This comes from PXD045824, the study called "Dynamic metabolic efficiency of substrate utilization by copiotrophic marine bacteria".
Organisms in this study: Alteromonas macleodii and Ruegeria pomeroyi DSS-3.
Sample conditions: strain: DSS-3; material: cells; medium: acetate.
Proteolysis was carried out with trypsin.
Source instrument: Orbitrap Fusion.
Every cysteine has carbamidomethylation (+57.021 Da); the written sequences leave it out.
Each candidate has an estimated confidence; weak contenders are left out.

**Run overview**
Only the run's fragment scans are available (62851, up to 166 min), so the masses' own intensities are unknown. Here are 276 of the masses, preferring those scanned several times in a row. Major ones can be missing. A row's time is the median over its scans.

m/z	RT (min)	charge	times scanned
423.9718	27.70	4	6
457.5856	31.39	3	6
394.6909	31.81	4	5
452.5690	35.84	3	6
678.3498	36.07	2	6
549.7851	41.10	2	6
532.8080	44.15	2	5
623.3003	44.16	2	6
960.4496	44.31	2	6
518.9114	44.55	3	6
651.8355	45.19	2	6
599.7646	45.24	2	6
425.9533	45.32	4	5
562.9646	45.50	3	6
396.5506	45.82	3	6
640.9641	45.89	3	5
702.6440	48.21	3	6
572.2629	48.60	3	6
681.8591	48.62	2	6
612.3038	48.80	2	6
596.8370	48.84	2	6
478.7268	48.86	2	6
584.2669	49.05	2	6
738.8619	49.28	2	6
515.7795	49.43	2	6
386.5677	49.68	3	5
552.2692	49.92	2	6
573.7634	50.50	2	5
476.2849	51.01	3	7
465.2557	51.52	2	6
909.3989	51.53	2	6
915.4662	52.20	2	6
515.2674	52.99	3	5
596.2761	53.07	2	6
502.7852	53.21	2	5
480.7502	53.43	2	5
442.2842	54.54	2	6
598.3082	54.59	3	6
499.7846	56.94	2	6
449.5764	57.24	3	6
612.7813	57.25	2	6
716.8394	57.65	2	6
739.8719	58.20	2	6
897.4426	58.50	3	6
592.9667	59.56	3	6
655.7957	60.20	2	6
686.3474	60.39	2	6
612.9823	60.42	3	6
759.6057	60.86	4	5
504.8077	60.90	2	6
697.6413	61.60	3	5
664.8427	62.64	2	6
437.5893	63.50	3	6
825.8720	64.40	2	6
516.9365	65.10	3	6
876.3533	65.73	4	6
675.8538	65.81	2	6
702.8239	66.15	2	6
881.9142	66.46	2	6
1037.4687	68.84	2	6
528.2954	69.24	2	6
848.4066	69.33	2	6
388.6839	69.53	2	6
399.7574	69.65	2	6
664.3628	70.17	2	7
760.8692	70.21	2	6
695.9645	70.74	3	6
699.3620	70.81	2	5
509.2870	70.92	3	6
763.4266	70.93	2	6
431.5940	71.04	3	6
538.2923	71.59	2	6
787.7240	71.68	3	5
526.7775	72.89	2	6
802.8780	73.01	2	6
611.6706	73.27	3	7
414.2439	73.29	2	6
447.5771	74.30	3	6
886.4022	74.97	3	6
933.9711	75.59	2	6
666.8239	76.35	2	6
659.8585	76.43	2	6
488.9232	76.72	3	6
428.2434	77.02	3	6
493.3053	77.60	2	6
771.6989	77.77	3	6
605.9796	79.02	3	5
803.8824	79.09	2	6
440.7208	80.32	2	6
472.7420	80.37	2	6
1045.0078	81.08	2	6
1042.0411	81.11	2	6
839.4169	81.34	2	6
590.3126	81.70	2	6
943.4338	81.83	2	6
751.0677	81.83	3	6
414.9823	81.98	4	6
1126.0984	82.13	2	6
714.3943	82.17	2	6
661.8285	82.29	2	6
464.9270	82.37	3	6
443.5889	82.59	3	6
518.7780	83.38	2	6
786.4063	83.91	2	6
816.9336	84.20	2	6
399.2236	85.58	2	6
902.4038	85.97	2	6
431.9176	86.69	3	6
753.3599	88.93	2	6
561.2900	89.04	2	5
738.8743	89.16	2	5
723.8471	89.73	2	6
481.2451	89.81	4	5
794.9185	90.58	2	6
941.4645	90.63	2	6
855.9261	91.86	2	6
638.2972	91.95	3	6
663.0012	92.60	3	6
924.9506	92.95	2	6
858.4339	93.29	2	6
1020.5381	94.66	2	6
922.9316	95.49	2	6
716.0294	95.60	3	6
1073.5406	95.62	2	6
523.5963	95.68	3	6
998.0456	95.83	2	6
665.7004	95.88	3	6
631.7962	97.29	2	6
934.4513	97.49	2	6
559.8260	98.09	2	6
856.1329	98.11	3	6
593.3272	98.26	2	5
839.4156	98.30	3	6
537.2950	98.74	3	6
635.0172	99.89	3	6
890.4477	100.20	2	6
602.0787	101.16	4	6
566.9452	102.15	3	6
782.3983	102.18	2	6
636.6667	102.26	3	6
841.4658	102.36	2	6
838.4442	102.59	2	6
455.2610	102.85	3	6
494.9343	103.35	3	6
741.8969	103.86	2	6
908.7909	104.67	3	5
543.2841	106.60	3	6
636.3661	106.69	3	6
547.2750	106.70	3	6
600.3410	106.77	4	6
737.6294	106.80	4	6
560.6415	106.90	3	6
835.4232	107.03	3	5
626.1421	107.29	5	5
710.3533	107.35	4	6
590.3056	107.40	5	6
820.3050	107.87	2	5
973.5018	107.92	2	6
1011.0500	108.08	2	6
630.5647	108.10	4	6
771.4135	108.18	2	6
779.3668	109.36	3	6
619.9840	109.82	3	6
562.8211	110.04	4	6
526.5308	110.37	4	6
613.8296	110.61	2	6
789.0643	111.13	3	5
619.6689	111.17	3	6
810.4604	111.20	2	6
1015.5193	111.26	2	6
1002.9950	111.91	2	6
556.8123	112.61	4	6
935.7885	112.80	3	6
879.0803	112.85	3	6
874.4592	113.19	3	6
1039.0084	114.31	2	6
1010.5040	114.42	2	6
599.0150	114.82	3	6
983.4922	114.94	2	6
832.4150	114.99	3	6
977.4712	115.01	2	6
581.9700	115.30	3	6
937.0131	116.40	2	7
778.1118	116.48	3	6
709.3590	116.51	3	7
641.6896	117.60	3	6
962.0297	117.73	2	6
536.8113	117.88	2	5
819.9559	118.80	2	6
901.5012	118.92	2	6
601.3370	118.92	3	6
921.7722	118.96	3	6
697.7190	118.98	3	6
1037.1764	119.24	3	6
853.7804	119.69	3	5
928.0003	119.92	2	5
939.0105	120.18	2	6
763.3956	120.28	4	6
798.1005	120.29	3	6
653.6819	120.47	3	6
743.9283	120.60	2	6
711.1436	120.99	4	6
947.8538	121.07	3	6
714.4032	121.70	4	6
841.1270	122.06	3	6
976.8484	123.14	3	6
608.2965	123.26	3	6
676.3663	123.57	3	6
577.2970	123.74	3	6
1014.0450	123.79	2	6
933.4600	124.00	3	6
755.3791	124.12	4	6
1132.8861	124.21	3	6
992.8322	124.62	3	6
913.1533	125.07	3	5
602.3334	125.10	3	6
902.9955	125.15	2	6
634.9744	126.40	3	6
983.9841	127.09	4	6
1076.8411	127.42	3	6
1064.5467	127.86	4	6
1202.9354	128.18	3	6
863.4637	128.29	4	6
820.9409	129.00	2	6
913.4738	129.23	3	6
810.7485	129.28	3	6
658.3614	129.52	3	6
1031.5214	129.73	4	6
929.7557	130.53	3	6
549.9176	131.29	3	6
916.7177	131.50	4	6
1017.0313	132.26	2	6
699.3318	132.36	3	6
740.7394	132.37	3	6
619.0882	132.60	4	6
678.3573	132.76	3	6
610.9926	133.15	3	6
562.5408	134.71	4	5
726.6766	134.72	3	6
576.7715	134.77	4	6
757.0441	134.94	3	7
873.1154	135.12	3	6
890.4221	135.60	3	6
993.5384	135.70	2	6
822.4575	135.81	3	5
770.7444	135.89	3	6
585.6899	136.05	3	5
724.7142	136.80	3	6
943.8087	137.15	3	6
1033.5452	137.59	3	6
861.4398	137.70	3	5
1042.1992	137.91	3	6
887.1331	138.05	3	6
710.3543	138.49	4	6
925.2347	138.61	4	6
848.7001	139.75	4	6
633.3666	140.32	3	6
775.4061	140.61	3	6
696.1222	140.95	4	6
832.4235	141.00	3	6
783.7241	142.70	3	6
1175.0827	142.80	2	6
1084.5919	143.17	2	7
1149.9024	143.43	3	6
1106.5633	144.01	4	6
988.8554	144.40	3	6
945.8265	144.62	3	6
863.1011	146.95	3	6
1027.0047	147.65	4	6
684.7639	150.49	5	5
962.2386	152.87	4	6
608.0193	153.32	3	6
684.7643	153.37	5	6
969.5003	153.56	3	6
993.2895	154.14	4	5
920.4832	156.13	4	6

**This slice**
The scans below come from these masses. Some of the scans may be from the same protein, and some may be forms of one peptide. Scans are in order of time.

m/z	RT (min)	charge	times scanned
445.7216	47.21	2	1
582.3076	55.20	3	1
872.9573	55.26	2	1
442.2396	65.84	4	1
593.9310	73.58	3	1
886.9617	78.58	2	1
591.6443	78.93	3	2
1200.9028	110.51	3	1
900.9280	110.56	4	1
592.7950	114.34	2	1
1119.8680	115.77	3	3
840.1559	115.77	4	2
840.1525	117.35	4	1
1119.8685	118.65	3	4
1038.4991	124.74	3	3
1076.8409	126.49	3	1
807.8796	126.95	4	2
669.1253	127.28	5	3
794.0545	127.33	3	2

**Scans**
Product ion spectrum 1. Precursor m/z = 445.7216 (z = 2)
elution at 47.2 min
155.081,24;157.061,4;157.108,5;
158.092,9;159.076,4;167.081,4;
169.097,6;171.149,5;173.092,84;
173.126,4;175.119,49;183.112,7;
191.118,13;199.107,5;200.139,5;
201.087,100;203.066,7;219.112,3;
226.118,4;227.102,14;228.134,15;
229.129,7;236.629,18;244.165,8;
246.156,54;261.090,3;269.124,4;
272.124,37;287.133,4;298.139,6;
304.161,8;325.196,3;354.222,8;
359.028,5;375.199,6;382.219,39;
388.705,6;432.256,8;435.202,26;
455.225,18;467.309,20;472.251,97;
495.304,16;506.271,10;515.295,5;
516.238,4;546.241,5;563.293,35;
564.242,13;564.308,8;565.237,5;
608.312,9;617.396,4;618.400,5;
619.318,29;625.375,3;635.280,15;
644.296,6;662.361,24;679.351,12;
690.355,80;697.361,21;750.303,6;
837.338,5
Best hit: AEAFPEAR, probability 99%
Protein: Chaperonin csaA (csaA, Q5LUZ0)
Explained peaks: 201.087 -> b2 | 472.251 -> y4 | 173.092 -> a2 | 690.355 -> y6 | 246.156 -> y2 | 175.119 -> y1 | 272.124 -> b3 | 619.318 -> y5 | 455.225 -> y4-NH3 | 236.629 -> y4^2 | 227.102 -> int. PE | 191.118 -> int. AF-CO | 158.092 -> y1-NH3 | 229.129 -> y2-NH3 | 298.139 -> int. PEA | 375.199 -> y3 | 199.107 -> int. PE-CO | 157.108 -> y1-H2O | 219.112 -> int. AF
Probably co-isolated: RPAGISDAEMER (3+), giving 304.161 -> y2 | 325.196 -> b3 | 382.219 -> b4 | 435.202 -> y3 | 495.304 -> b5 | 564.242 -> y4 | 635.280 -> y5 | 697.361 -> b7 | 750.303 -> y6 | 837.338 -> y7

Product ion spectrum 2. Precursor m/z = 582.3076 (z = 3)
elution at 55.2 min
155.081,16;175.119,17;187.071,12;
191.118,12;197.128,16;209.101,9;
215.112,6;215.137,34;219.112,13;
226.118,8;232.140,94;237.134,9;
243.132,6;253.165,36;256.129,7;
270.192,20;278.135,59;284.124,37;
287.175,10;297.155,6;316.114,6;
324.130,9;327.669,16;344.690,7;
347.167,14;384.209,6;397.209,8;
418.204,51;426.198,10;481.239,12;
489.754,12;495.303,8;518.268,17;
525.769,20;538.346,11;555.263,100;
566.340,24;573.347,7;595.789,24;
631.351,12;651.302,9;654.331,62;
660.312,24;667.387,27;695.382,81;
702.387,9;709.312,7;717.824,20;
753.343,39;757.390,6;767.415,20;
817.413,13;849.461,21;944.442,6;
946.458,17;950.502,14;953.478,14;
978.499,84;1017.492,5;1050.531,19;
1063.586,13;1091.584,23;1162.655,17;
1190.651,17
Best hit: LRPGAAEPGEIVHADGR, probability 99%
Protein: tRNA-specific 2-thiouridylase MnmA (mnmA, Q5LST9)
Explained peaks: 555.263 -> y5 | 232.140 -> y2 | 978.499 -> b10 | 695.382 -> b7 | 654.331 -> y6 | 278.135 -> y5^2 | 418.204 -> y4 | 284.124 -> int. EPG | 253.165 -> b2-NH3 | 215.137 -> int. EI-CO | 667.387 -> a7 | 566.340 -> b6 | 1091.584 -> b11 | 849.461 -> b9 | 767.415 -> y7 | 525.769 -> y10^2 | 270.192 -> b2 | 1050.531 -> y10 | 175.119 -> y1 | 1190.651 -> b12 | 1162.655 -> a12 | 327.669 -> y6^2 | 155.081 -> int. PG | 347.167 -> y3 | 953.478 -> y9 | 950.502 -> a10 | 1063.586 -> a11 | 489.754 -> b10^2 | 481.239 -> b10-NH3^2 | 187.071 -> int. GE | 538.346 -> a6 | 426.198 -> int. PGAAE | 209.101 -> int. HA | 324.130 -> int. HAD | 237.134 -> int. VH | 397.209 -> int. PGEI | 495.303 -> b5 | 226.118 -> int. PGA | 243.132 -> int. EI | 297.155 -> int. PGAA | 757.390 -> b15^2 | 384.209 -> y7^2 | 215.112 -> y2-NH3

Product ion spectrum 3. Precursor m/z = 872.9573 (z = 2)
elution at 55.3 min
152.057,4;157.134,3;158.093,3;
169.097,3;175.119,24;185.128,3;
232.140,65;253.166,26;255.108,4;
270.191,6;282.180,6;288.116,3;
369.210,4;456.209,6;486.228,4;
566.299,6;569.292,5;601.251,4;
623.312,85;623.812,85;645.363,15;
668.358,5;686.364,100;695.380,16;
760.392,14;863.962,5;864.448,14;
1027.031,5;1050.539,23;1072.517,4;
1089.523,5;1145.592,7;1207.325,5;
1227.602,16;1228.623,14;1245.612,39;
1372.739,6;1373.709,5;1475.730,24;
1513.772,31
Same neutral mass as scan 2, at another charge and at about the same time. Shared peaks include that scan's b2, b7, y1, y2 and y10.
Best hit: LRPGAAEPGEIVHADGR, probability 90%
Protein: tRNA-specific 2-thiouridylase MnmA (mnmA, Q5LST9)
Explained peaks: 232.140 -> y2 | 1513.772 -> b15 | 253.166 -> b2-NH3 | 175.119 -> y1 | 1475.730 -> y15 | 1050.539 -> y10 | 695.380 -> b7 | 864.448 -> parent-NH3^2 | 270.191 -> b2 | 863.962 -> parent-H2O^2 | 158.093 -> y1-NH3

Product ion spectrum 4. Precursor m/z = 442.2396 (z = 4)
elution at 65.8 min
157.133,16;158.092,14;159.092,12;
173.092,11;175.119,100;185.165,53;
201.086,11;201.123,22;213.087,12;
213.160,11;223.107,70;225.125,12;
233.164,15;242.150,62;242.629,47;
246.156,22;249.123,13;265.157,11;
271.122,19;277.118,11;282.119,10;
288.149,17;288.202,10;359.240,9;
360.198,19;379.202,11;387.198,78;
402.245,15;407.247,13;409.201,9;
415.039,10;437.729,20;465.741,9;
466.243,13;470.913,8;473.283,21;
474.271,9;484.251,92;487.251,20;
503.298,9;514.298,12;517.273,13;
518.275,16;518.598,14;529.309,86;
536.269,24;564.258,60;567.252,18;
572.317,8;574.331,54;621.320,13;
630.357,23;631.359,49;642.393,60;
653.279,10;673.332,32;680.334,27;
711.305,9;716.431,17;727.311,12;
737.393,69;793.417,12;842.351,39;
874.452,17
Best hit: VLGSHEGVIHYTIGQR, probability 99%
Protein: tRNA-specific 2-thiouridylase MnmA (mnmA, Q5LST9)
Explained peaks: 175.119 -> y1 | 737.393 -> y6 | 574.331 -> y5 | 185.165 -> a2 | 680.334 -> b7 | 473.283 -> y4 | 437.729 -> y7^2 | 360.198 -> y3 | 874.452 -> y7 | 158.092 -> y1-NH3 | 518.598 -> y14^3 | 213.160 -> b2 | 282.119 -> int. GSH | 572.317 -> y10^2
Probably co-isolated: MRFEYDPPDR (3+), giving 288.149 -> b2 | 387.198 -> y3 | 484.251 -> y4 | 564.258 -> b4 | 842.351 -> b6

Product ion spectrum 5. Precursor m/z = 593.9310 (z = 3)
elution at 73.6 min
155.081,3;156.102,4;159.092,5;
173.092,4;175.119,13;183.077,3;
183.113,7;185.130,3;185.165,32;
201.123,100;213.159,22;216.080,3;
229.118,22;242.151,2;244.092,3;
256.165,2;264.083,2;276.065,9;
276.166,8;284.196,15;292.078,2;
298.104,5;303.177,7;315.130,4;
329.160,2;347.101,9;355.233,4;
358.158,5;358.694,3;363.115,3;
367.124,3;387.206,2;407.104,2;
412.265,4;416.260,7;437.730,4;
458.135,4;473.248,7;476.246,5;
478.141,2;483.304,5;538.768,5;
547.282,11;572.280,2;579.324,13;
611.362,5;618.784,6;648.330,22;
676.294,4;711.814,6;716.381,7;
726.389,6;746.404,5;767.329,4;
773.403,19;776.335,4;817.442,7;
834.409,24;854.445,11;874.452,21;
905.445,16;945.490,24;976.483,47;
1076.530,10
Best hit: DLEADCMATGHYIQR, probability 99%
Protein: tRNA-specific 2-thiouridylase MnmA (mnmA, Q5LST9)
Explained peaks: 201.123 -> a2 | 945.490 -> y8 | 229.118 -> b2 | 874.452 -> y7 | 773.403 -> y6 | 175.119 -> y1 | 579.324 -> y4 | 1076.530 -> y9 | 347.101 -> int. ADC | 276.065 -> int. DC | 303.177 -> y2 | 716.381 -> y5 | 416.260 -> y3 | 473.248 -> y8^2 | 711.814 -> y12^2 | 618.784 -> y10^2 | 538.768 -> y9^2 | 358.158 -> b3 | 676.294 -> y11^2 | 437.730 -> y7^2 | 173.092 -> int. AT | 776.335 -> y13^2 | 767.329 -> y13-H2O^2 | 155.081 -> int. AT-H2O | 363.115 -> int. CMA | 358.694 -> y5^2 | 407.104 -> int. DCM | 264.083 -> int. CM-CO | 478.141 -> int. ADCM | 292.078 -> int. CM | 242.151 -> int. IQ | 387.206 -> y6^2
Probably co-isolated: VIAAWTAAETR (2+), giving 213.159 -> b2 | 276.166 -> y2 | 284.196 -> b3 | 355.233 -> b4 | 476.246 -> y4 | 547.282 -> y5 | 648.330 -> y6 | 834.409 -> y7 | 905.445 -> y8 | 976.483 -> y9

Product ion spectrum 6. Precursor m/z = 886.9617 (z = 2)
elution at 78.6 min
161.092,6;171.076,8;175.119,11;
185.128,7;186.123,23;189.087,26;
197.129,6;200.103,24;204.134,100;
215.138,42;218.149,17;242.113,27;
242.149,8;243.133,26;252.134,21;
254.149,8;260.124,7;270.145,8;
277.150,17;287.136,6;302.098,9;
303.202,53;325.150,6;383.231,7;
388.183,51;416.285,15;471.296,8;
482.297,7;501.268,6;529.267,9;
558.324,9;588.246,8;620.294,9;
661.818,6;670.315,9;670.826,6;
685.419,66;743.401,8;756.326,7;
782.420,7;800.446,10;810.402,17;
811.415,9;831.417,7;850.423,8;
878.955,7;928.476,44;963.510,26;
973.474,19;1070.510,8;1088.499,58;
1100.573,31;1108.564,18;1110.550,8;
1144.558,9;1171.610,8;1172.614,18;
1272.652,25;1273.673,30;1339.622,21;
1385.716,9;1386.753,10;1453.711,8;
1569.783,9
Best hit: TSAQITAHYDPATLVGK, probability 99%
Protein: Chaperonin csaA (csaA, Q5LUZ0)
Explained peaks: 204.134 -> y2 | 685.419 -> y7 | 1088.499 -> b10 | 303.202 -> y3 | 388.183 -> b4 | 215.138 -> int. IT | 1100.573 -> y10 | 242.113 -> b3-H2O | 189.087 -> b2 | 963.510 -> y9 | 1272.652 -> y12 | 200.103 -> int. AQ | 186.123 -> y2-H2O | 1339.622 -> b13-H2O | 252.134 -> int. PAT-H2O | 973.474 -> b9 | 810.402 -> b8 | 416.285 -> y4 | 800.446 -> y8 | 620.294 -> b12-NH3^2 | 1569.783 -> b15 | 670.315 -> b13-H2O^2 | 270.145 -> int. PAT | 242.149 -> int. QI | 1171.610 -> y11 | 1453.711 -> b14-NH3 | 171.076 -> b2-H2O | 260.124 -> b3 | 482.297 -> int. PATLV | 383.231 -> int. PATL | 161.092 -> a2 | 501.268 -> b5 | 287.136 -> int. SAQ | 197.129 -> int. IT-H2O

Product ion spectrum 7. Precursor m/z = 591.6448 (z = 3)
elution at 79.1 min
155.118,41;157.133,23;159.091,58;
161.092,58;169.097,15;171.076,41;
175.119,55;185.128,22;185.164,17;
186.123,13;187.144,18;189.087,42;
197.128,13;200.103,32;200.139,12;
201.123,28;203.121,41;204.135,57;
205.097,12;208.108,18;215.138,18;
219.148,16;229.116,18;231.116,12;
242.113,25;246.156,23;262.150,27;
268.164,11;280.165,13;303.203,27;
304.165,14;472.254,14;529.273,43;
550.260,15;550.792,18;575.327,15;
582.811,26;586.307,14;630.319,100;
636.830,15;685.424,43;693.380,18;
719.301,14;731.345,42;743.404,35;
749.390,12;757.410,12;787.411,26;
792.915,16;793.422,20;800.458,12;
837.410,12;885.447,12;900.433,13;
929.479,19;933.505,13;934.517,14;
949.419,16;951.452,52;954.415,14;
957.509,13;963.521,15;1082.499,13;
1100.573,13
The same neutral mass as scan 6, at another charge and at about the same time. Shared peaks include that scan's b2, y2, y3, y7, y8, y9 and y10.
Best hit: TSAQITAHYDPATLVGK, probability 99%
Protein: Chaperonin csaA (csaA, Q5LUZ0)
Explained peaks: 161.092 -> a2 | 204.135 -> y2 | 685.424 -> y7 | 189.087 -> b2 | 171.076 -> b2-H2O | 303.203 -> y3 | 242.113 -> b3-H2O | 793.422 -> y15^2 isotope | 693.380 -> y13^2 | 550.792 -> y10^2 | 792.915 -> y15^2 | 963.521 -> y9 | 636.830 -> y12^2 | 586.307 -> y11^2 | 186.123 -> y2-H2O | 1100.573 -> y10 | 800.458 -> y8 | 757.410 -> y14^2
Probably co-isolated: VMNADRFDLT (2+), giving 231.116 -> b2 | 837.410 -> y7 | 949.419 -> b8 | 951.452 -> y8 | 1082.499 -> y9

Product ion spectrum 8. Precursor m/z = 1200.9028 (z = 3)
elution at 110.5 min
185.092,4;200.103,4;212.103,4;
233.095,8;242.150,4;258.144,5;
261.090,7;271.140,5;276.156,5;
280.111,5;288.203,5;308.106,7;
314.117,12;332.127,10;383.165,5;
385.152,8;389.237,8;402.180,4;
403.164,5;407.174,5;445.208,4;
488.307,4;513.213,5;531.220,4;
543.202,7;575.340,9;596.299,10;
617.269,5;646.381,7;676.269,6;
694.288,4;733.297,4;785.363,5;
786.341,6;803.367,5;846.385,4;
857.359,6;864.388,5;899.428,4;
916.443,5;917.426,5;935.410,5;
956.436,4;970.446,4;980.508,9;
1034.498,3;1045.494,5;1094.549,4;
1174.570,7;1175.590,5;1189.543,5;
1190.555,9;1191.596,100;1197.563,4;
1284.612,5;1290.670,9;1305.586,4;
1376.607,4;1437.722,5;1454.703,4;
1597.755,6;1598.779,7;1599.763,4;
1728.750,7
Best hit: EMAAQYGLAVADKPDSQDICFVPNGNYASVIEK, probability 99%
Protein: tRNA-specific 2-thiouridylase MnmA (mnmA, Q5LST9)
Explained peaks: 1191.596 -> y11 | 314.117 -> b3-H2O | 332.127 -> b3 | 596.299 -> y11^2 | 575.340 -> y5 | 980.508 -> y9 | 1290.670 -> y12 | 389.237 -> y3 | 233.095 -> a2 | 385.152 -> b4-H2O | 1174.570 -> y11-NH3 | 646.381 -> y6 | 261.090 -> b2 | 308.106 -> int. CF | 543.202 -> int. PDSQD | 1597.755 -> y14 | 676.269 -> b6-H2O | 513.213 -> b5-H2O | 1437.722 -> y13 | 383.165 -> int. PNGN | 276.156 -> y2 | 280.111 -> int. CF-CO | 407.174 -> int. CFV | 917.426 -> b9-H2O | 403.164 -> b4 | 617.269 -> int. PNGNYA | 258.144 -> y2-H2O | 271.140 -> int. AAQ | 864.388 -> b8 | 733.297 -> b7-H2O | 1094.549 -> y10 | 694.288 -> b6 | 200.103 -> int. AQ | 212.103 -> int. PN | 531.220 -> b5 | 1599.763 -> y29^2 | 402.180 -> int. MAAQ | 488.307 -> y4 | 242.150 -> int. GLA | 846.385 -> b8-H2O | 1034.498 -> b10

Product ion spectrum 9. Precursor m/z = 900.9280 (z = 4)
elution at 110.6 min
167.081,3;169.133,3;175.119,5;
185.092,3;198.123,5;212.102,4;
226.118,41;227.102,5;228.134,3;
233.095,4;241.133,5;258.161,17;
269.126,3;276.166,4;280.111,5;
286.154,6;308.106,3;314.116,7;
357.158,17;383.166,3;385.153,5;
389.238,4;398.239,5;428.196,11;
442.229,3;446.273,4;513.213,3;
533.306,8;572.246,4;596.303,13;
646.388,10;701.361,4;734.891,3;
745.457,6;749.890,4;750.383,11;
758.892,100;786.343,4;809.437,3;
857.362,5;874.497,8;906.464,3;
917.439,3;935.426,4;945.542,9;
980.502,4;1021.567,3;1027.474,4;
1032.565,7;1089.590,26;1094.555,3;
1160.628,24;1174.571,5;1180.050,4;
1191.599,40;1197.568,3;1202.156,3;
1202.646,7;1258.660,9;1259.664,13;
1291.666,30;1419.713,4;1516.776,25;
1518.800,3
Same neutral mass as scan 8, in a different charge state and at about the same time. Recurring here: that scan's y3, y9, y10, y11 and y11^2.
Best hit: EMAAQYGLAVADKPDSQDICFVPNGNYASVIEK, probability 60%
Protein: tRNA-specific 2-thiouridylase MnmA (mnmA, Q5LST9), if the peptide is right
Explained peaks: 1191.599 -> y11 | 596.303 -> y11^2 | 314.116 -> b3-H2O | 385.153 -> b4-H2O | 1174.571 -> y11-NH3 | 1419.713 -> y13-H2O | 233.095 -> a2 | 935.426 -> b9 | 980.502 -> y9 | 389.238 -> y3 | 809.437 -> y7 | 513.213 -> b5-H2O | 1094.555 -> y10
Probably co-isolated: WVPQMAGSAEVLSGITR (2+), giving 175.119 -> y1 | 276.166 -> y2 | 286.154 -> b2 | 446.273 -> y4 | 533.306 -> y5 | 646.388 -> y6 | 745.457 -> y7 | 874.497 -> y8 | 1032.565 -> y10 | 1089.590 -> y11 | 1160.628 -> y12 | 1291.666 -> y13 | 1516.776 -> y15

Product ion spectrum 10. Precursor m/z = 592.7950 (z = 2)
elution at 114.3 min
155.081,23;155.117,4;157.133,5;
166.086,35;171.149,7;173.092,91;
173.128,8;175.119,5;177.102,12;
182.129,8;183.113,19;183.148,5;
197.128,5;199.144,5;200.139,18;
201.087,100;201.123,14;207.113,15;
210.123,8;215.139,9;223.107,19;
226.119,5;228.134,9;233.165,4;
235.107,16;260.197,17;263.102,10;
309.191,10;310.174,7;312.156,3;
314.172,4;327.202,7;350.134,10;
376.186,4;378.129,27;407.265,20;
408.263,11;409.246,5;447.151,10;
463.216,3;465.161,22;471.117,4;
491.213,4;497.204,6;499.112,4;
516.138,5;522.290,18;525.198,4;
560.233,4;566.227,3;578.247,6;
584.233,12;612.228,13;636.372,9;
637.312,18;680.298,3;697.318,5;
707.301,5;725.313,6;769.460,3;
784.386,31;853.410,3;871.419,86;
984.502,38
Best hit: AEISFDDFLK, probability 99%
Protein: Chaperonin csaA (csaA, Q5LUZ0)
Explained peaks: 201.087 -> b2 | 173.092 -> a2 | 871.419 -> y7 | 984.502 -> y8 | 784.386 -> y6 | 378.129 -> int. FDD | 465.161 -> int. SFDD | 407.265 -> y3 | 183.113 -> int. IS-H2O | 522.290 -> y4 | 637.312 -> y5 | 260.197 -> y2 | 235.107 -> int. SF | 207.113 -> int. SF-CO | 201.123 -> int. IS | 263.102 -> int. FD | 350.134 -> int. SFD | 173.128 -> int. IS-CO | 525.198 -> int. FDDF | 376.186 -> int. DFL | 314.172 -> b3 | 491.213 -> int. DDFL | 463.216 -> int. ISFD | 853.410 -> y7-H2O

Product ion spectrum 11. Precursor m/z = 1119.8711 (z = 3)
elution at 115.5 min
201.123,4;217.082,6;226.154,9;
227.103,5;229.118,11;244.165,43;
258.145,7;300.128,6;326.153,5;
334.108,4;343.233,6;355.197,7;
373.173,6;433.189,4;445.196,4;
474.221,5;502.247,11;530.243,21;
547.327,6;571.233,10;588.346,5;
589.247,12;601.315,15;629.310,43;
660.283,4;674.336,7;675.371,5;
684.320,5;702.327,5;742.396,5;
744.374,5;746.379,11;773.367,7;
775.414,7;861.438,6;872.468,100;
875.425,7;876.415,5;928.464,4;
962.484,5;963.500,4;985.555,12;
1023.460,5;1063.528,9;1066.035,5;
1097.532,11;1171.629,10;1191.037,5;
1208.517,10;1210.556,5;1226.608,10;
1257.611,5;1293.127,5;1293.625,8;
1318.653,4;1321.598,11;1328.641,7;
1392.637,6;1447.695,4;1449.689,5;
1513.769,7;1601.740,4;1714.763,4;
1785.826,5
Best hit: LDTDSGIASYAAPEKDLYEM[Oxidation]GEIPPMGFVPK, probability 99%
Protein: Crotonyl-CoA reductase (ccrA, Q5LXF6)
Explained peaks: 872.468 -> y8 | 629.310 -> int. PPMGFV | 244.165 -> y2 | 530.243 -> int. PPMGF | 589.247 -> b6 | 985.555 -> y9 | 229.118 -> b2 | 1171.629 -> y11 | 571.233 -> b6-H2O | 226.154 -> y2-H2O | 1293.625 -> y23^2 isotope | 1328.641 -> y24^2 | 355.197 -> int. PEK | 775.414 -> y7 | 258.145 -> int. EK | 674.336 -> a7 | 773.367 -> b8 | 217.082 -> int. DT | 373.173 -> int. EKD | 547.327 -> y5 | 343.233 -> y3 | 702.327 -> b7 | 684.320 -> b7-H2O | 326.153 -> int. PPM | 1023.460 -> b10 | 227.103 -> int. PE | 1293.127 -> y23^2 | 433.189 -> int. PMGF | 201.123 -> a2 | 334.108 -> int. EM[Oxidation]G | 1447.695 -> y13 | 445.196 -> b4 | 1318.653 -> y12

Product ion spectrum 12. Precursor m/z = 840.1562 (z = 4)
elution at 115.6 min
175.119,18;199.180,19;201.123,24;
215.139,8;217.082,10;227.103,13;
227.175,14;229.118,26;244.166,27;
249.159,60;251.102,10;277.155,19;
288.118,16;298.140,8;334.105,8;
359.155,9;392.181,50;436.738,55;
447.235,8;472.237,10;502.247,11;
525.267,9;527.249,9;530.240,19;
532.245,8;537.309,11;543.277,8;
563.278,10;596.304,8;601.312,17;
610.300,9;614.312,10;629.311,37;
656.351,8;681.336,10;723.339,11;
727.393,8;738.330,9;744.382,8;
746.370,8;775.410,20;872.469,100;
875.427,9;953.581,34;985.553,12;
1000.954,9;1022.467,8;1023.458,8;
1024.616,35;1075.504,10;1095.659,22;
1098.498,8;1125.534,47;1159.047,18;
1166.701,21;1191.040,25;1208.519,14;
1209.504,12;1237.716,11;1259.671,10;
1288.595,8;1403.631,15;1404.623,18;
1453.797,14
The same neutral mass as scan 11, in a different charge state and at about the same time. Shared peaks include that scan's b2, b10, y2, y7, y8 and y9.
Best hit: LDTDSGIASYAAPEKDLYEM[Oxidation]GEIPPMGFVPK, probability 60%
Protein: Crotonyl-CoA reductase (ccrA, Q5LXF6), if the peptide is right
Explained peaks: 872.469 -> y8 | 436.738 -> y8^2 | 392.181 -> int. DLY | 629.311 -> int. PPMGFV | 244.166 -> y2 | 229.118 -> b2 | 201.123 -> a2 | 775.410 -> y7 | 530.240 -> int. PPMGF | 985.553 -> y9 | 746.370 -> int. PEKDLY | 1023.458 -> b10 | 334.105 -> int. EM[Oxidation]G | 298.140 -> int. APE

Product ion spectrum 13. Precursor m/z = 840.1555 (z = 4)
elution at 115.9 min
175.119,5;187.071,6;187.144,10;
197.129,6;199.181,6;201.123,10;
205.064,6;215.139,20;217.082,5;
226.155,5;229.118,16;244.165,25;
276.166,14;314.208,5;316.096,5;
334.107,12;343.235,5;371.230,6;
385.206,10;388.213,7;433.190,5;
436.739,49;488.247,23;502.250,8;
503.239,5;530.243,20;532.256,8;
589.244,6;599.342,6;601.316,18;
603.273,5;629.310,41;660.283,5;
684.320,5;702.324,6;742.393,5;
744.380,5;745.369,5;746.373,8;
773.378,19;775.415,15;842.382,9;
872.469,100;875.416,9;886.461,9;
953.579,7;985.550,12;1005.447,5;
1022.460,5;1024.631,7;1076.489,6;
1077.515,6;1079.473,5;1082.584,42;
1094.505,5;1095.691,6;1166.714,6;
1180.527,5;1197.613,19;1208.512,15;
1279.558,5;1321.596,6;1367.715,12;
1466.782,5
The same neutral mass as scan 11, in a different charge state and at about the same time. Recurring here: that scan's b6, b7, b8, y2, y3, y7, y8 and y9.
Best hit: LDTDSGIASYAAPEKDLYEM[Oxidation]GEIPPMGFVPK, probability 90%
Protein: Crotonyl-CoA reductase (ccrA, Q5LXF6)
Explained peaks: 872.469 -> y8 | 436.739 -> y8^2 | 629.310 -> int. PPMGFV | 244.165 -> y2 | 530.243 -> int. PPMGF | 773.378 -> b8 | 229.118 -> b2 | 775.415 -> y7 | 985.550 -> y9 | 334.107 -> int. EM[Oxidation]G | 201.123 -> a2 | 842.382 -> b9-H2O | 532.256 -> int. PMGFV | 746.373 -> int. PEKDLY | 388.213 -> y7^2 | 702.324 -> b7 | 1076.489 -> b11-H2O | 589.244 -> b6 | 433.190 -> int. PMGF | 684.320 -> b7-H2O | 1005.447 -> b10-H2O | 343.235 -> y3 | 1094.505 -> b11 | 316.096 -> int. EM[Oxidation]G-H2O | 226.155 -> y2-H2O | 745.369 -> a8

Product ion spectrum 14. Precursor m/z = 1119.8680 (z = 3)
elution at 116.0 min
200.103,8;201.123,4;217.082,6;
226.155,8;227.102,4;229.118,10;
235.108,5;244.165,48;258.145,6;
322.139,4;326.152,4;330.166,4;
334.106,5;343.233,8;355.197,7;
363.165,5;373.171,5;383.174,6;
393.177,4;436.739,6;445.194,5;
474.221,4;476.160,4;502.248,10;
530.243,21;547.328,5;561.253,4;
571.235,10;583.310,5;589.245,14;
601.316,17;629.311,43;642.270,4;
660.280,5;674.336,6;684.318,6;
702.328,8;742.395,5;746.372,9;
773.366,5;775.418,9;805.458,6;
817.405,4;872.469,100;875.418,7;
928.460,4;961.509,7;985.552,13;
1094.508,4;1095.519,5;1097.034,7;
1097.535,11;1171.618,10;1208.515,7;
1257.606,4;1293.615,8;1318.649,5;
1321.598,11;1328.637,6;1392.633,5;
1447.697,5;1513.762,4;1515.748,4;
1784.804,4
Same precursor as scan 11. Recurring here: that scan's y5, y7, y8, y9, y11, y12, y13 and y24^2.
Best hit: LDTDSGIASYAAPEKDLYEM[Oxidation]GEIPPMGFVPK, probability 99%
Protein: Crotonyl-CoA reductase (ccrA, Q5LXF6)
Explained peaks: 872.469 -> y8 | 244.165 -> y2 | 629.311 -> int. PPMGFV | 530.243 -> int. PPMGF | 589.245 -> b6 | 985.552 -> y9 | 1097.535 -> y19^2 isotope | 1171.618 -> y11 | 571.235 -> b6-H2O | 229.118 -> b2 | 775.418 -> y7 | 746.372 -> int. PEKDLY | 343.233 -> y3 | 702.328 -> b7 | 226.155 -> y2-H2O | 355.197 -> int. PEK | 1097.034 -> y19^2 | 436.739 -> y8^2 | 1328.637 -> y24^2 | 217.082 -> int. DT | 258.145 -> int. EK | 674.336 -> a7 | 383.174 -> int. PPMG | 684.318 -> b7-H2O | 235.108 -> int. YA | 1318.649 -> y12 | 373.171 -> int. EKD | 334.106 -> int. EM[Oxidation]G | 547.328 -> y5 | 1447.697 -> y13 | 773.366 -> b8 | 583.310 -> int. PEKDL | 445.194 -> b4 | 1095.519 -> b11 isotope | 322.139 -> int. ASY | 561.253 -> a6 | 201.123 -> a2 | 393.177 -> int. ASYA | 1094.508 -> b11 | 326.152 -> int. PPM | 227.102 -> int. PE | 330.166 -> b3

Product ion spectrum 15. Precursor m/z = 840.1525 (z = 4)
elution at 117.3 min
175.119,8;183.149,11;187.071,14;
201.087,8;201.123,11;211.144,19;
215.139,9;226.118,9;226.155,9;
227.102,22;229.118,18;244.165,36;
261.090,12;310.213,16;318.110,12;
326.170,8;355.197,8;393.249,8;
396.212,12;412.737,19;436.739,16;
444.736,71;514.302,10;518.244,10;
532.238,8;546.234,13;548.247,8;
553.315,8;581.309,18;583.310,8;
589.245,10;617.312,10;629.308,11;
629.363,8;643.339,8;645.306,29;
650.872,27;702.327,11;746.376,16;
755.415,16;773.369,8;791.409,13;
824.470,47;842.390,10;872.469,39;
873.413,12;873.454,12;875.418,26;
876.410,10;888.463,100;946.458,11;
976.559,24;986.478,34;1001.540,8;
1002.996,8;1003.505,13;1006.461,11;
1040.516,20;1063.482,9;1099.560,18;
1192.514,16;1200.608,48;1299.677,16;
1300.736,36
Same neutral mass as scan 14, in a different charge state. A modification may sit on another residue here, which would move the fragments between the two sites. Shared peaks include scan 14's b2, b6, b7, b8 and y2.
Best hit: LDTDSGIASYAAPEKDLYEMGEIPPM[Oxidation]GFVPK, probability 90%
Protein: Crotonyl-CoA reductase (ccrA, Q5LXF6)
Explained peaks: 888.463 -> y8 | 444.736 -> y8^2 | 824.470 -> y8-CH4SO | 244.165 -> y2 | 645.306 -> int. PPM[Oxidation]GFV | 412.737 -> y8-CH4SO^2 | 229.118 -> b2 | 791.409 -> y7 | 546.234 -> int. PPM[Oxidation]GF | 318.110 -> int. EMG | 396.212 -> y7^2 | 201.123 -> a2 | 702.327 -> b7 | 589.245 -> b6 | 842.390 -> b9-H2O | 226.155 -> y2-H2O | 583.310 -> int. PEKDL | 355.197 -> int. PEK | 773.369 -> b8 | 1001.540 -> y9

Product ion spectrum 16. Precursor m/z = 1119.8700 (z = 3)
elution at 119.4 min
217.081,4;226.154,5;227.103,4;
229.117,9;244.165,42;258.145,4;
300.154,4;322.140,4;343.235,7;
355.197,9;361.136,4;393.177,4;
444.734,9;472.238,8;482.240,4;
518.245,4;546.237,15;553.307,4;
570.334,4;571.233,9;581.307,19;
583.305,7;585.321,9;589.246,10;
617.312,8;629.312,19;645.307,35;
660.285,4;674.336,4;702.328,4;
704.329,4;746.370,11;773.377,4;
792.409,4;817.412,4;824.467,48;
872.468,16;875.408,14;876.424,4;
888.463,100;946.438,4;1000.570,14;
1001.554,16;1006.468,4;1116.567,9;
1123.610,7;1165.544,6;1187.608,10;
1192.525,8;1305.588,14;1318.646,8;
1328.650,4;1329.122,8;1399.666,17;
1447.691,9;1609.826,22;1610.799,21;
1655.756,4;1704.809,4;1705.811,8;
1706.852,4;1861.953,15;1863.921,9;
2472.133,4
The same precursor as scan 11, but 4 min later. A modification may sit on another residue here, which would move the fragments between the two sites. Shared peaks include scan 11's b6, b7, b8, y2, y3, y12, y13 and y24^2.
Best hit: LDTDSGIASYAAPEKDLYEMGEIPPM[Oxidation]GFVPK, probability 90%
Protein: Crotonyl-CoA reductase (ccrA, Q5LXF6)
Explained peaks: 888.463 -> y8 | 824.467 -> y8-CH4SO | 244.165 -> y2 | 645.307 -> int. PPM[Oxidation]GFV | 1001.554 -> y9 | 546.237 -> int. PPM[Oxidation]GF | 746.370 -> int. PEKDLY | 589.246 -> b6 | 1187.608 -> y11 | 1447.691 -> y13 | 444.734 -> y8^2 | 571.233 -> b6-H2O | 355.197 -> int. PEK | 229.117 -> b2 | 1318.646 -> y12 | 1705.811 -> y15-H2O | 1123.610 -> y11-CH4SO | 343.235 -> y3 | 583.305 -> int. PEKDL | 1165.544 -> b12 | 226.154 -> y2-H2O | 258.145 -> int. SGI | 773.377 -> b8 | 393.177 -> int. ASYA | 702.328 -> b7 | 322.140 -> int. ASY | 361.136 -> int. TDSG | 1328.650 -> y24^2 | 300.154 -> int. GEI | 674.336 -> a7

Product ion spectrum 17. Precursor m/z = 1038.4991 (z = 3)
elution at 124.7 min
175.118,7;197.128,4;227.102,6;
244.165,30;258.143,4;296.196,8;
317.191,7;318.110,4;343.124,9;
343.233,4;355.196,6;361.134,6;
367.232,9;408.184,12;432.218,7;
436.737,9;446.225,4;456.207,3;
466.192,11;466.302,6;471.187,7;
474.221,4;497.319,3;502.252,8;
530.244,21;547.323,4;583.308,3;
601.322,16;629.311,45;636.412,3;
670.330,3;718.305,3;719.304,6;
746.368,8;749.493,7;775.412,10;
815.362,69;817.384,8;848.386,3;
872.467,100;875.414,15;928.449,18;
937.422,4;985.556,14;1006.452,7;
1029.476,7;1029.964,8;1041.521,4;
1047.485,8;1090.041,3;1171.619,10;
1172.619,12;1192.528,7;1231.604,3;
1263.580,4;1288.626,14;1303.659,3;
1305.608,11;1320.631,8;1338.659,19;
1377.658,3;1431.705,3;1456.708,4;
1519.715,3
Compared with scan 14, the neutral mass is about 244.11 Da lighter. Shared peaks include that scan's y2, y3, y5, y7, y8, y8^2, y9 and y11.
Best hit: TDSGIASYAAPEKDLYEMGEIPPMGFVPK, probability 90%
Protein: Crotonyl-CoA reductase (ccrA, Q5LXF6)
Explained peaks: 872.467 -> y8 | 629.311 -> int. PPMGFV | 244.165 -> y2 | 530.244 -> int. PPMGF | 985.556 -> y9 | 1172.619 -> y11 isotope | 1171.619 -> y11 | 775.412 -> y7 | 343.124 -> b4-H2O | 436.737 -> y8^2 | 746.368 -> int. PEKDLY | 1320.631 -> y24^2 | 355.196 -> int. PEK | 361.134 -> b4 | 318.110 -> int. EMG | 446.225 -> a5 | 258.143 -> int. SGI | 474.221 -> b5 | 937.422 -> b10 | 343.233 -> y3 | 547.323 -> y5 | 583.308 -> int. PEKDL | 1431.705 -> y13 | 456.207 -> b5-H2O | 1519.715 -> b15 | 848.386 -> b9-H2O

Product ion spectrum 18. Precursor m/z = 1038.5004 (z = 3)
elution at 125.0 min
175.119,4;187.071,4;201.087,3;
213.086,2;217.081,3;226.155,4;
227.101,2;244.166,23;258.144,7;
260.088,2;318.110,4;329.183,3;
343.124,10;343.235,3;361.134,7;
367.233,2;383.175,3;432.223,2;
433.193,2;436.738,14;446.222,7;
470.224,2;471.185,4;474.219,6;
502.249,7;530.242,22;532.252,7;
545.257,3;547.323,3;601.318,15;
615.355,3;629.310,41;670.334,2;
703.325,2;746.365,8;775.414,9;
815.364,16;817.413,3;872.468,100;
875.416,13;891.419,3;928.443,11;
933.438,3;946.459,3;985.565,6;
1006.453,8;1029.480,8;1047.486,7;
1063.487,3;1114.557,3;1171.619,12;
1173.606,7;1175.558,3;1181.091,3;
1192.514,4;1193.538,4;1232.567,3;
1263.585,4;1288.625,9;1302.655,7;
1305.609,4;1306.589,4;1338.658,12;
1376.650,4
The same precursor as scan 17 and at about the same time. The peaks in common include that scan's b5, y2, y3, y5, y7, y8, y8^2 and y11.
Best hit: TDSGIASYAAPEKDLYEMGEIPPMGFVPK, probability 90%
Protein: Crotonyl-CoA reductase (ccrA, Q5LXF6)
Explained peaks: 872.468 -> y8 | 629.310 -> int. PPMGFV | 244.166 -> y2 | 530.242 -> int. PPMGF | 436.738 -> y8^2 | 1171.619 -> y11 | 343.124 -> b4-H2O | 775.414 -> y7 | 258.144 -> int. EK | 446.222 -> a5 | 361.134 -> b4 | 1302.655 -> y12 | 474.219 -> b5 | 318.110 -> int. EMG | 187.071 -> int. GE | 226.155 -> y2-H2O | 547.323 -> y5 | 545.257 -> b6 | 217.081 -> b2 | 329.183 -> int. SGIA | 343.235 -> y3 | 383.175 -> int. PPMG | 260.088 -> int. DSG | 470.224 -> int. PEKD | 433.193 -> int. PMGF | 227.101 -> int. PE

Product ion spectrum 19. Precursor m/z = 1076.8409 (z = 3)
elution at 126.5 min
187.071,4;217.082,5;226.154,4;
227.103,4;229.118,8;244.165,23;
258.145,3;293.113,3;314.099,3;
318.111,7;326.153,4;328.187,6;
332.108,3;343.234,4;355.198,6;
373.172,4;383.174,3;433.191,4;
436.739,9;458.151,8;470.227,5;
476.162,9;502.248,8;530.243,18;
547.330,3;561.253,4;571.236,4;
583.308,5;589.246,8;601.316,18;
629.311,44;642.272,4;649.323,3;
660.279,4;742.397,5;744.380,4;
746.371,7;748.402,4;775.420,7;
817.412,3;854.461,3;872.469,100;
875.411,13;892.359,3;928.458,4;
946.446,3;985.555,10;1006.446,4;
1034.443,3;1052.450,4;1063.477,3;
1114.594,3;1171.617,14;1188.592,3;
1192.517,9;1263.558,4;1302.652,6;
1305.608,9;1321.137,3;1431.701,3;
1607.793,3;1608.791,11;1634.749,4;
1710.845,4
Compared with scan 18, this peptide measures about 115.02 Da heavier. Recurring here: that scan's y2, y3, y7, y8, y8^2, y11 and y12. Shifted by that mass: that scan's b2 to 332.108 (b3 here), b4 to 476.162 (b5 here), b5 to 589.246 (b6 here), b6 to 660.279 (b7 here).
Best hit: DTDSGIASYAAPEKDLYEMGEIPPMGFVPK, probability 99%
Protein: Crotonyl-CoA reductase (ccrA, Q5LXF6)
Explained peaks: 872.469 -> y8 | 629.311 -> int. PPMGFV | 244.165 -> y2 | 530.243 -> int. PPMGF | 1171.617 -> y11 | 985.555 -> y9 | 476.162 -> b5 | 436.739 -> y8^2 | 229.118 -> int. DL | 458.151 -> b5-H2O | 589.246 -> b6 | 746.371 -> int. PEKDLY | 318.111 -> int. EMG | 775.420 -> y7 | 355.198 -> int. PEK | 1302.652 -> y12 | 217.082 -> b2 | 583.308 -> int. PEKDL | 470.227 -> int. PEKD | 660.279 -> b7 | 571.236 -> b6-H2O | 187.071 -> int. GE | 561.253 -> a6 | 343.234 -> y3 | 226.154 -> y2-H2O | 1634.749 -> b16 | 642.272 -> b7-H2O | 433.191 -> int. PMGF | 326.153 -> int. PPM | 373.172 -> int. EKD | 227.103 -> int. PE | 1052.450 -> b11 | 383.174 -> int. PPMG | 1034.443 -> b11-H2O | 1431.701 -> y13 | 332.108 -> b3 | 892.359 -> b9-H2O | 258.145 -> int. EK | 293.113 -> int. YE | 1114.594 -> y10 | 314.099 -> b3-H2O

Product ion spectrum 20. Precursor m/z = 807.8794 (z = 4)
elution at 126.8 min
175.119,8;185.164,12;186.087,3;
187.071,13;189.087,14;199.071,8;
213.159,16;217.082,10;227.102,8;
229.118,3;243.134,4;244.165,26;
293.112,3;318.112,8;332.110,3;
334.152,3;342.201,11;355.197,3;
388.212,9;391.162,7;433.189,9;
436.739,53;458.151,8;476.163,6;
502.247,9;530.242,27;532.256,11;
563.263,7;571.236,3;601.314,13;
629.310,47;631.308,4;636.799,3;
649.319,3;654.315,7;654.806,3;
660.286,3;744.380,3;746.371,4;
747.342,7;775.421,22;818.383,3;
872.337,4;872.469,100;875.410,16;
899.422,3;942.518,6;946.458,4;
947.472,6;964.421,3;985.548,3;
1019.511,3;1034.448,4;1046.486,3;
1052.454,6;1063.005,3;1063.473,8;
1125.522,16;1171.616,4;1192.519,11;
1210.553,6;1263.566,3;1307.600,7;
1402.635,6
Same neutral mass as scan 19, in a different charge state and at about the same time. Recurring here: that scan's b7, b11, y2, y7, y8, y8^2, y9 and y11.
Best hit: DTDSGIASYAAPEKDLYEMGEIPPMGFVPK, probability 90%
Protein: Crotonyl-CoA reductase (ccrA, Q5LXF6)
Explained peaks: 872.469 -> y8 | 436.739 -> y8^2 | 629.310 -> int. PPMGFV | 530.242 -> int. PPMGF | 244.165 -> y2 | 775.421 -> y7 | 189.087 -> a2 | 187.071 -> int. GE | 532.256 -> int. PMGFV | 217.082 -> b2 | 433.189 -> int. PMGF | 388.212 -> y7^2 | 318.112 -> int. EMG | 199.071 -> b2-H2O | 458.151 -> b5-H2O | 227.102 -> int. PE | 1052.454 -> b11 | 476.163 -> b5 | 746.371 -> int. PEKDLY | 1034.448 -> b11-H2O | 243.134 -> int. EI | 1171.616 -> y11 | 899.422 -> b17^2 | 293.112 -> int. YE | 985.548 -> y9 | 571.236 -> b6-H2O | 355.197 -> int. PEK | 229.118 -> int. DL | 660.286 -> b7 | 332.110 -> b3

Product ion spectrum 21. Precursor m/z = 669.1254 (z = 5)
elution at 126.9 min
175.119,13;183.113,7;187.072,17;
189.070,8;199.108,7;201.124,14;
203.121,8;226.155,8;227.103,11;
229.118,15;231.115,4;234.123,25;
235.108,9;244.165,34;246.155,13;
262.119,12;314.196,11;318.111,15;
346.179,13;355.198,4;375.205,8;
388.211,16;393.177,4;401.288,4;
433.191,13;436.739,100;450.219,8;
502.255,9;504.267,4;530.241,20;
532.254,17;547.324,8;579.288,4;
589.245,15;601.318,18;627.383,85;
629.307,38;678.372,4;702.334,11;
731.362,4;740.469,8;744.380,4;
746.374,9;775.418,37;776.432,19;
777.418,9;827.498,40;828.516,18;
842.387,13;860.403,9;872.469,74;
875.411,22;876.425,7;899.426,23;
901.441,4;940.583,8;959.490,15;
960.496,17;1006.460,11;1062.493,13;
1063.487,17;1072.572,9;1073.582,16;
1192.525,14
Relative to scan 15, this peptide measures about 15.99 Da lighter. Shared peaks include that scan's b2, b6, b7 and y2. Moved by the same mass, divided by the ion's charge: that scan's y7 to 775.418, y7^2 to 388.211, y8 to 872.469, y8^2 to 436.739.
Best hit: LDTDSGIASYAAPEKDLYEMGEIPPMGFVPK, probability 90%
Protein: Crotonyl-CoA reductase (ccrA, Q5LXF6)
Explained peaks: 436.739 -> y8^2 | 872.469 -> y8 | 629.307 -> int. PPMGFV | 775.418 -> y7 | 244.165 -> y2 | 530.241 -> int. PPMGF | 388.211 -> y7^2 | 318.111 -> int. EMG | 229.118 -> b2 | 589.245 -> b6 | 201.124 -> a2 | 433.191 -> int. PMGF | 842.387 -> b9-H2O | 702.334 -> b7 | 746.374 -> int. PEKDLY | 860.403 -> b9 | 547.324 -> y5 | 226.155 -> y2-H2O | 355.198 -> int. PEK | 393.177 -> int. ASYA

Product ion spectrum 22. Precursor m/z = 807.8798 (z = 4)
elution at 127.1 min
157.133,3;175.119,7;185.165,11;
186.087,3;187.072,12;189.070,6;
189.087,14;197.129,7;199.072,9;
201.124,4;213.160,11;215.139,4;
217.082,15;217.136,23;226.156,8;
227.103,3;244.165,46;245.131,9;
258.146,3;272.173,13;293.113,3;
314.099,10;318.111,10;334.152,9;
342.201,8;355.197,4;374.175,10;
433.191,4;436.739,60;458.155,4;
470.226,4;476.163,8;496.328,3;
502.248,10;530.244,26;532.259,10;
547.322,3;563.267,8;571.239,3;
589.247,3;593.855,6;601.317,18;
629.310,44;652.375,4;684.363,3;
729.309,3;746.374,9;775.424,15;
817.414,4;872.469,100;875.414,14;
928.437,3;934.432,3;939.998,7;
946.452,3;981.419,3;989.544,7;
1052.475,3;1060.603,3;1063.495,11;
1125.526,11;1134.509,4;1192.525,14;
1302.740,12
Same precursor as scan 20 and at about the same time. Recurring here: scan 20's b2, b5, y2, y7, y8 and y8^2.
Best hit: DTDSGIASYAAPEKDLYEMGEIPPMGFVPK, probability 90%
Protein: Crotonyl-CoA reductase (ccrA, Q5LXF6)
Explained peaks: 872.469 -> y8 | 436.739 -> y8^2 | 244.165 -> y2 | 629.310 -> int. PPMGFV | 530.244 -> int. PPMGF | 217.082 -> b2 | 775.424 -> y7 | 189.087 -> a2 | 187.072 -> int. GE | 532.259 -> int. PMGFV | 314.099 -> b3-H2O | 318.111 -> int. EMG | 746.374 -> int. PEKDLY | 199.072 -> b2-H2O | 476.163 -> b5 | 226.156 -> y2-H2O | 197.129 -> int. VP | 189.070 -> int. MG | 433.191 -> int. PMGF | 458.155 -> b5-H2O | 470.226 -> int. PEKD | 355.197 -> int. PEK | 981.419 -> b10 | 571.239 -> b6-H2O | 589.247 -> b6 | 227.103 -> int. PE | 547.322 -> y5 | 293.113 -> int. YE | 258.146 -> int. EK | 729.309 -> b8-H2O

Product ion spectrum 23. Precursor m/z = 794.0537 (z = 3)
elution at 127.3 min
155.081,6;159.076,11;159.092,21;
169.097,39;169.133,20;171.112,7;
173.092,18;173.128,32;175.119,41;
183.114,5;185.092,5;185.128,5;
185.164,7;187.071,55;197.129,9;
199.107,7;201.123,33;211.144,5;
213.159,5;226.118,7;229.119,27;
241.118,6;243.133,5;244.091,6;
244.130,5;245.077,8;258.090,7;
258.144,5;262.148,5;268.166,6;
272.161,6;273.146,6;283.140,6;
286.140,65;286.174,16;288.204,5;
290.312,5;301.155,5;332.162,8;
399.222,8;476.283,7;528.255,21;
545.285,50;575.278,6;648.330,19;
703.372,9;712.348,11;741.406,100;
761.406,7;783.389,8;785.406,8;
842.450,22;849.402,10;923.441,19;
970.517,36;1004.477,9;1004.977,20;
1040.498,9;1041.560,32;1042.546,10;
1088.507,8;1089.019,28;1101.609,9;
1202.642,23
Best hit: DAVIDEFADSYLAGATPVPCIR, probability 90%
Protein: tRNA-specific 2-thiouridylase MnmA (mnmA, Q5LST9)
Explained peaks: 741.406 -> y6 | 286.140 -> b3 | 187.071 -> b2 | 545.285 -> y4 | 175.119 -> y1 | 970.517 -> y9 | 201.123 -> int. ID-CO | 1041.560 -> y10 | 1089.019 -> y20-NH3^2 | 229.119 -> int. ID | 842.450 -> y7 | 528.255 -> y4-NH3 | 169.133 -> int. PV-CO | 173.092 -> int. AT | 159.076 -> a2 | 197.129 -> int. PV | 399.222 -> b4 | 245.077 -> int. DE | 185.164 -> int. VI-CO | 258.090 -> int. PC | 171.112 -> int. AV | 199.107 -> int. TP | 273.146 -> y4^2 | 155.081 -> int. AT-H2O | 288.204 -> y2 | 258.144 -> a3 | 213.159 -> int. VI | 185.128 -> int. LA

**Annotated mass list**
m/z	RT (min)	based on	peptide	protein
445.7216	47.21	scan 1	AEAFPEAR	csaA
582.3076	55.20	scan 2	LRPGAAEPGEIVHADGR	mnmA
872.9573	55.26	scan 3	LRPGAAEPGEIVHADGR	mnmA
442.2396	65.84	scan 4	VLGSHEGVIHYTIGQR	mnmA
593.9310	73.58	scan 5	DLEADCMATGHYIQR	mnmA
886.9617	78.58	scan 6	TSAQITAHYDPATLVGK	csaA
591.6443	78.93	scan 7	TSAQITAHYDPATLVGK	csaA
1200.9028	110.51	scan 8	EMAAQYGLAVADKPDSQDICFVPNGNYASVIEK	mnmA
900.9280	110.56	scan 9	EMAAQYGLAVADKPDSQDICFVPNGNYASVIEK (uncertain)	mnmA, if the peptide is right
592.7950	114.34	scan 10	AEISFDDFLK	csaA
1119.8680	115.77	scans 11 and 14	LDTDSGIASYAAPEKDLYEM[Oxidation]GEIPPMGFVPK	ccrA
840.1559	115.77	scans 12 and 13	LDTDSGIASYAAPEKDLYEM[Oxidation]GEIPPMGFVPK	ccrA
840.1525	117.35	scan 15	LDTDSGIASYAAPEKDLYEMGEIPPM[Oxidation]GFVPK	ccrA
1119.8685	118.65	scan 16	LDTDSGIASYAAPEKDLYEMGEIPPM[Oxidation]GFVPK	ccrA
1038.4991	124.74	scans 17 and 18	TDSGIASYAAPEKDLYEMGEIPPMGFVPK	ccrA
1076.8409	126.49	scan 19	DTDSGIASYAAPEKDLYEMGEIPPMGFVPK	ccrA
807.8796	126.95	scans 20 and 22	DTDSGIASYAAPEKDLYEMGEIPPMGFVPK	ccrA
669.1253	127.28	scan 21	LDTDSGIASYAAPEKDLYEMGEIPPMGFVPK	ccrA
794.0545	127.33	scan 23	DAVIDEFADSYLAGATPVPCIR	mnmA

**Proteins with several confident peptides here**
- Scans 1, 6, 7 and 10: 3 peptides of Chaperonin csaA (csaA, Q5LUZ0). These scans cover residues 2-11, 22-29 and 48-64 of its 112 residues.
- Scans 2, 3, 4, 5, 8 and 23: 5 peptides of tRNA-specific 2-thiouridylase MnmA (mnmA, Q5LST9). These scans cover residues 92-113, 129-143 and 192-257 of its 375 residues. Scan 9 may belong here too.
- Scans 11, 13, 14, 15, 16, 17, 18, 19, 20, 21 and 22: 3 peptides of Crotonyl-CoA reductase (ccrA, Q5LXF6). These scans cover residues 3-33 of its 428 residues. Scan 12 may belong here too.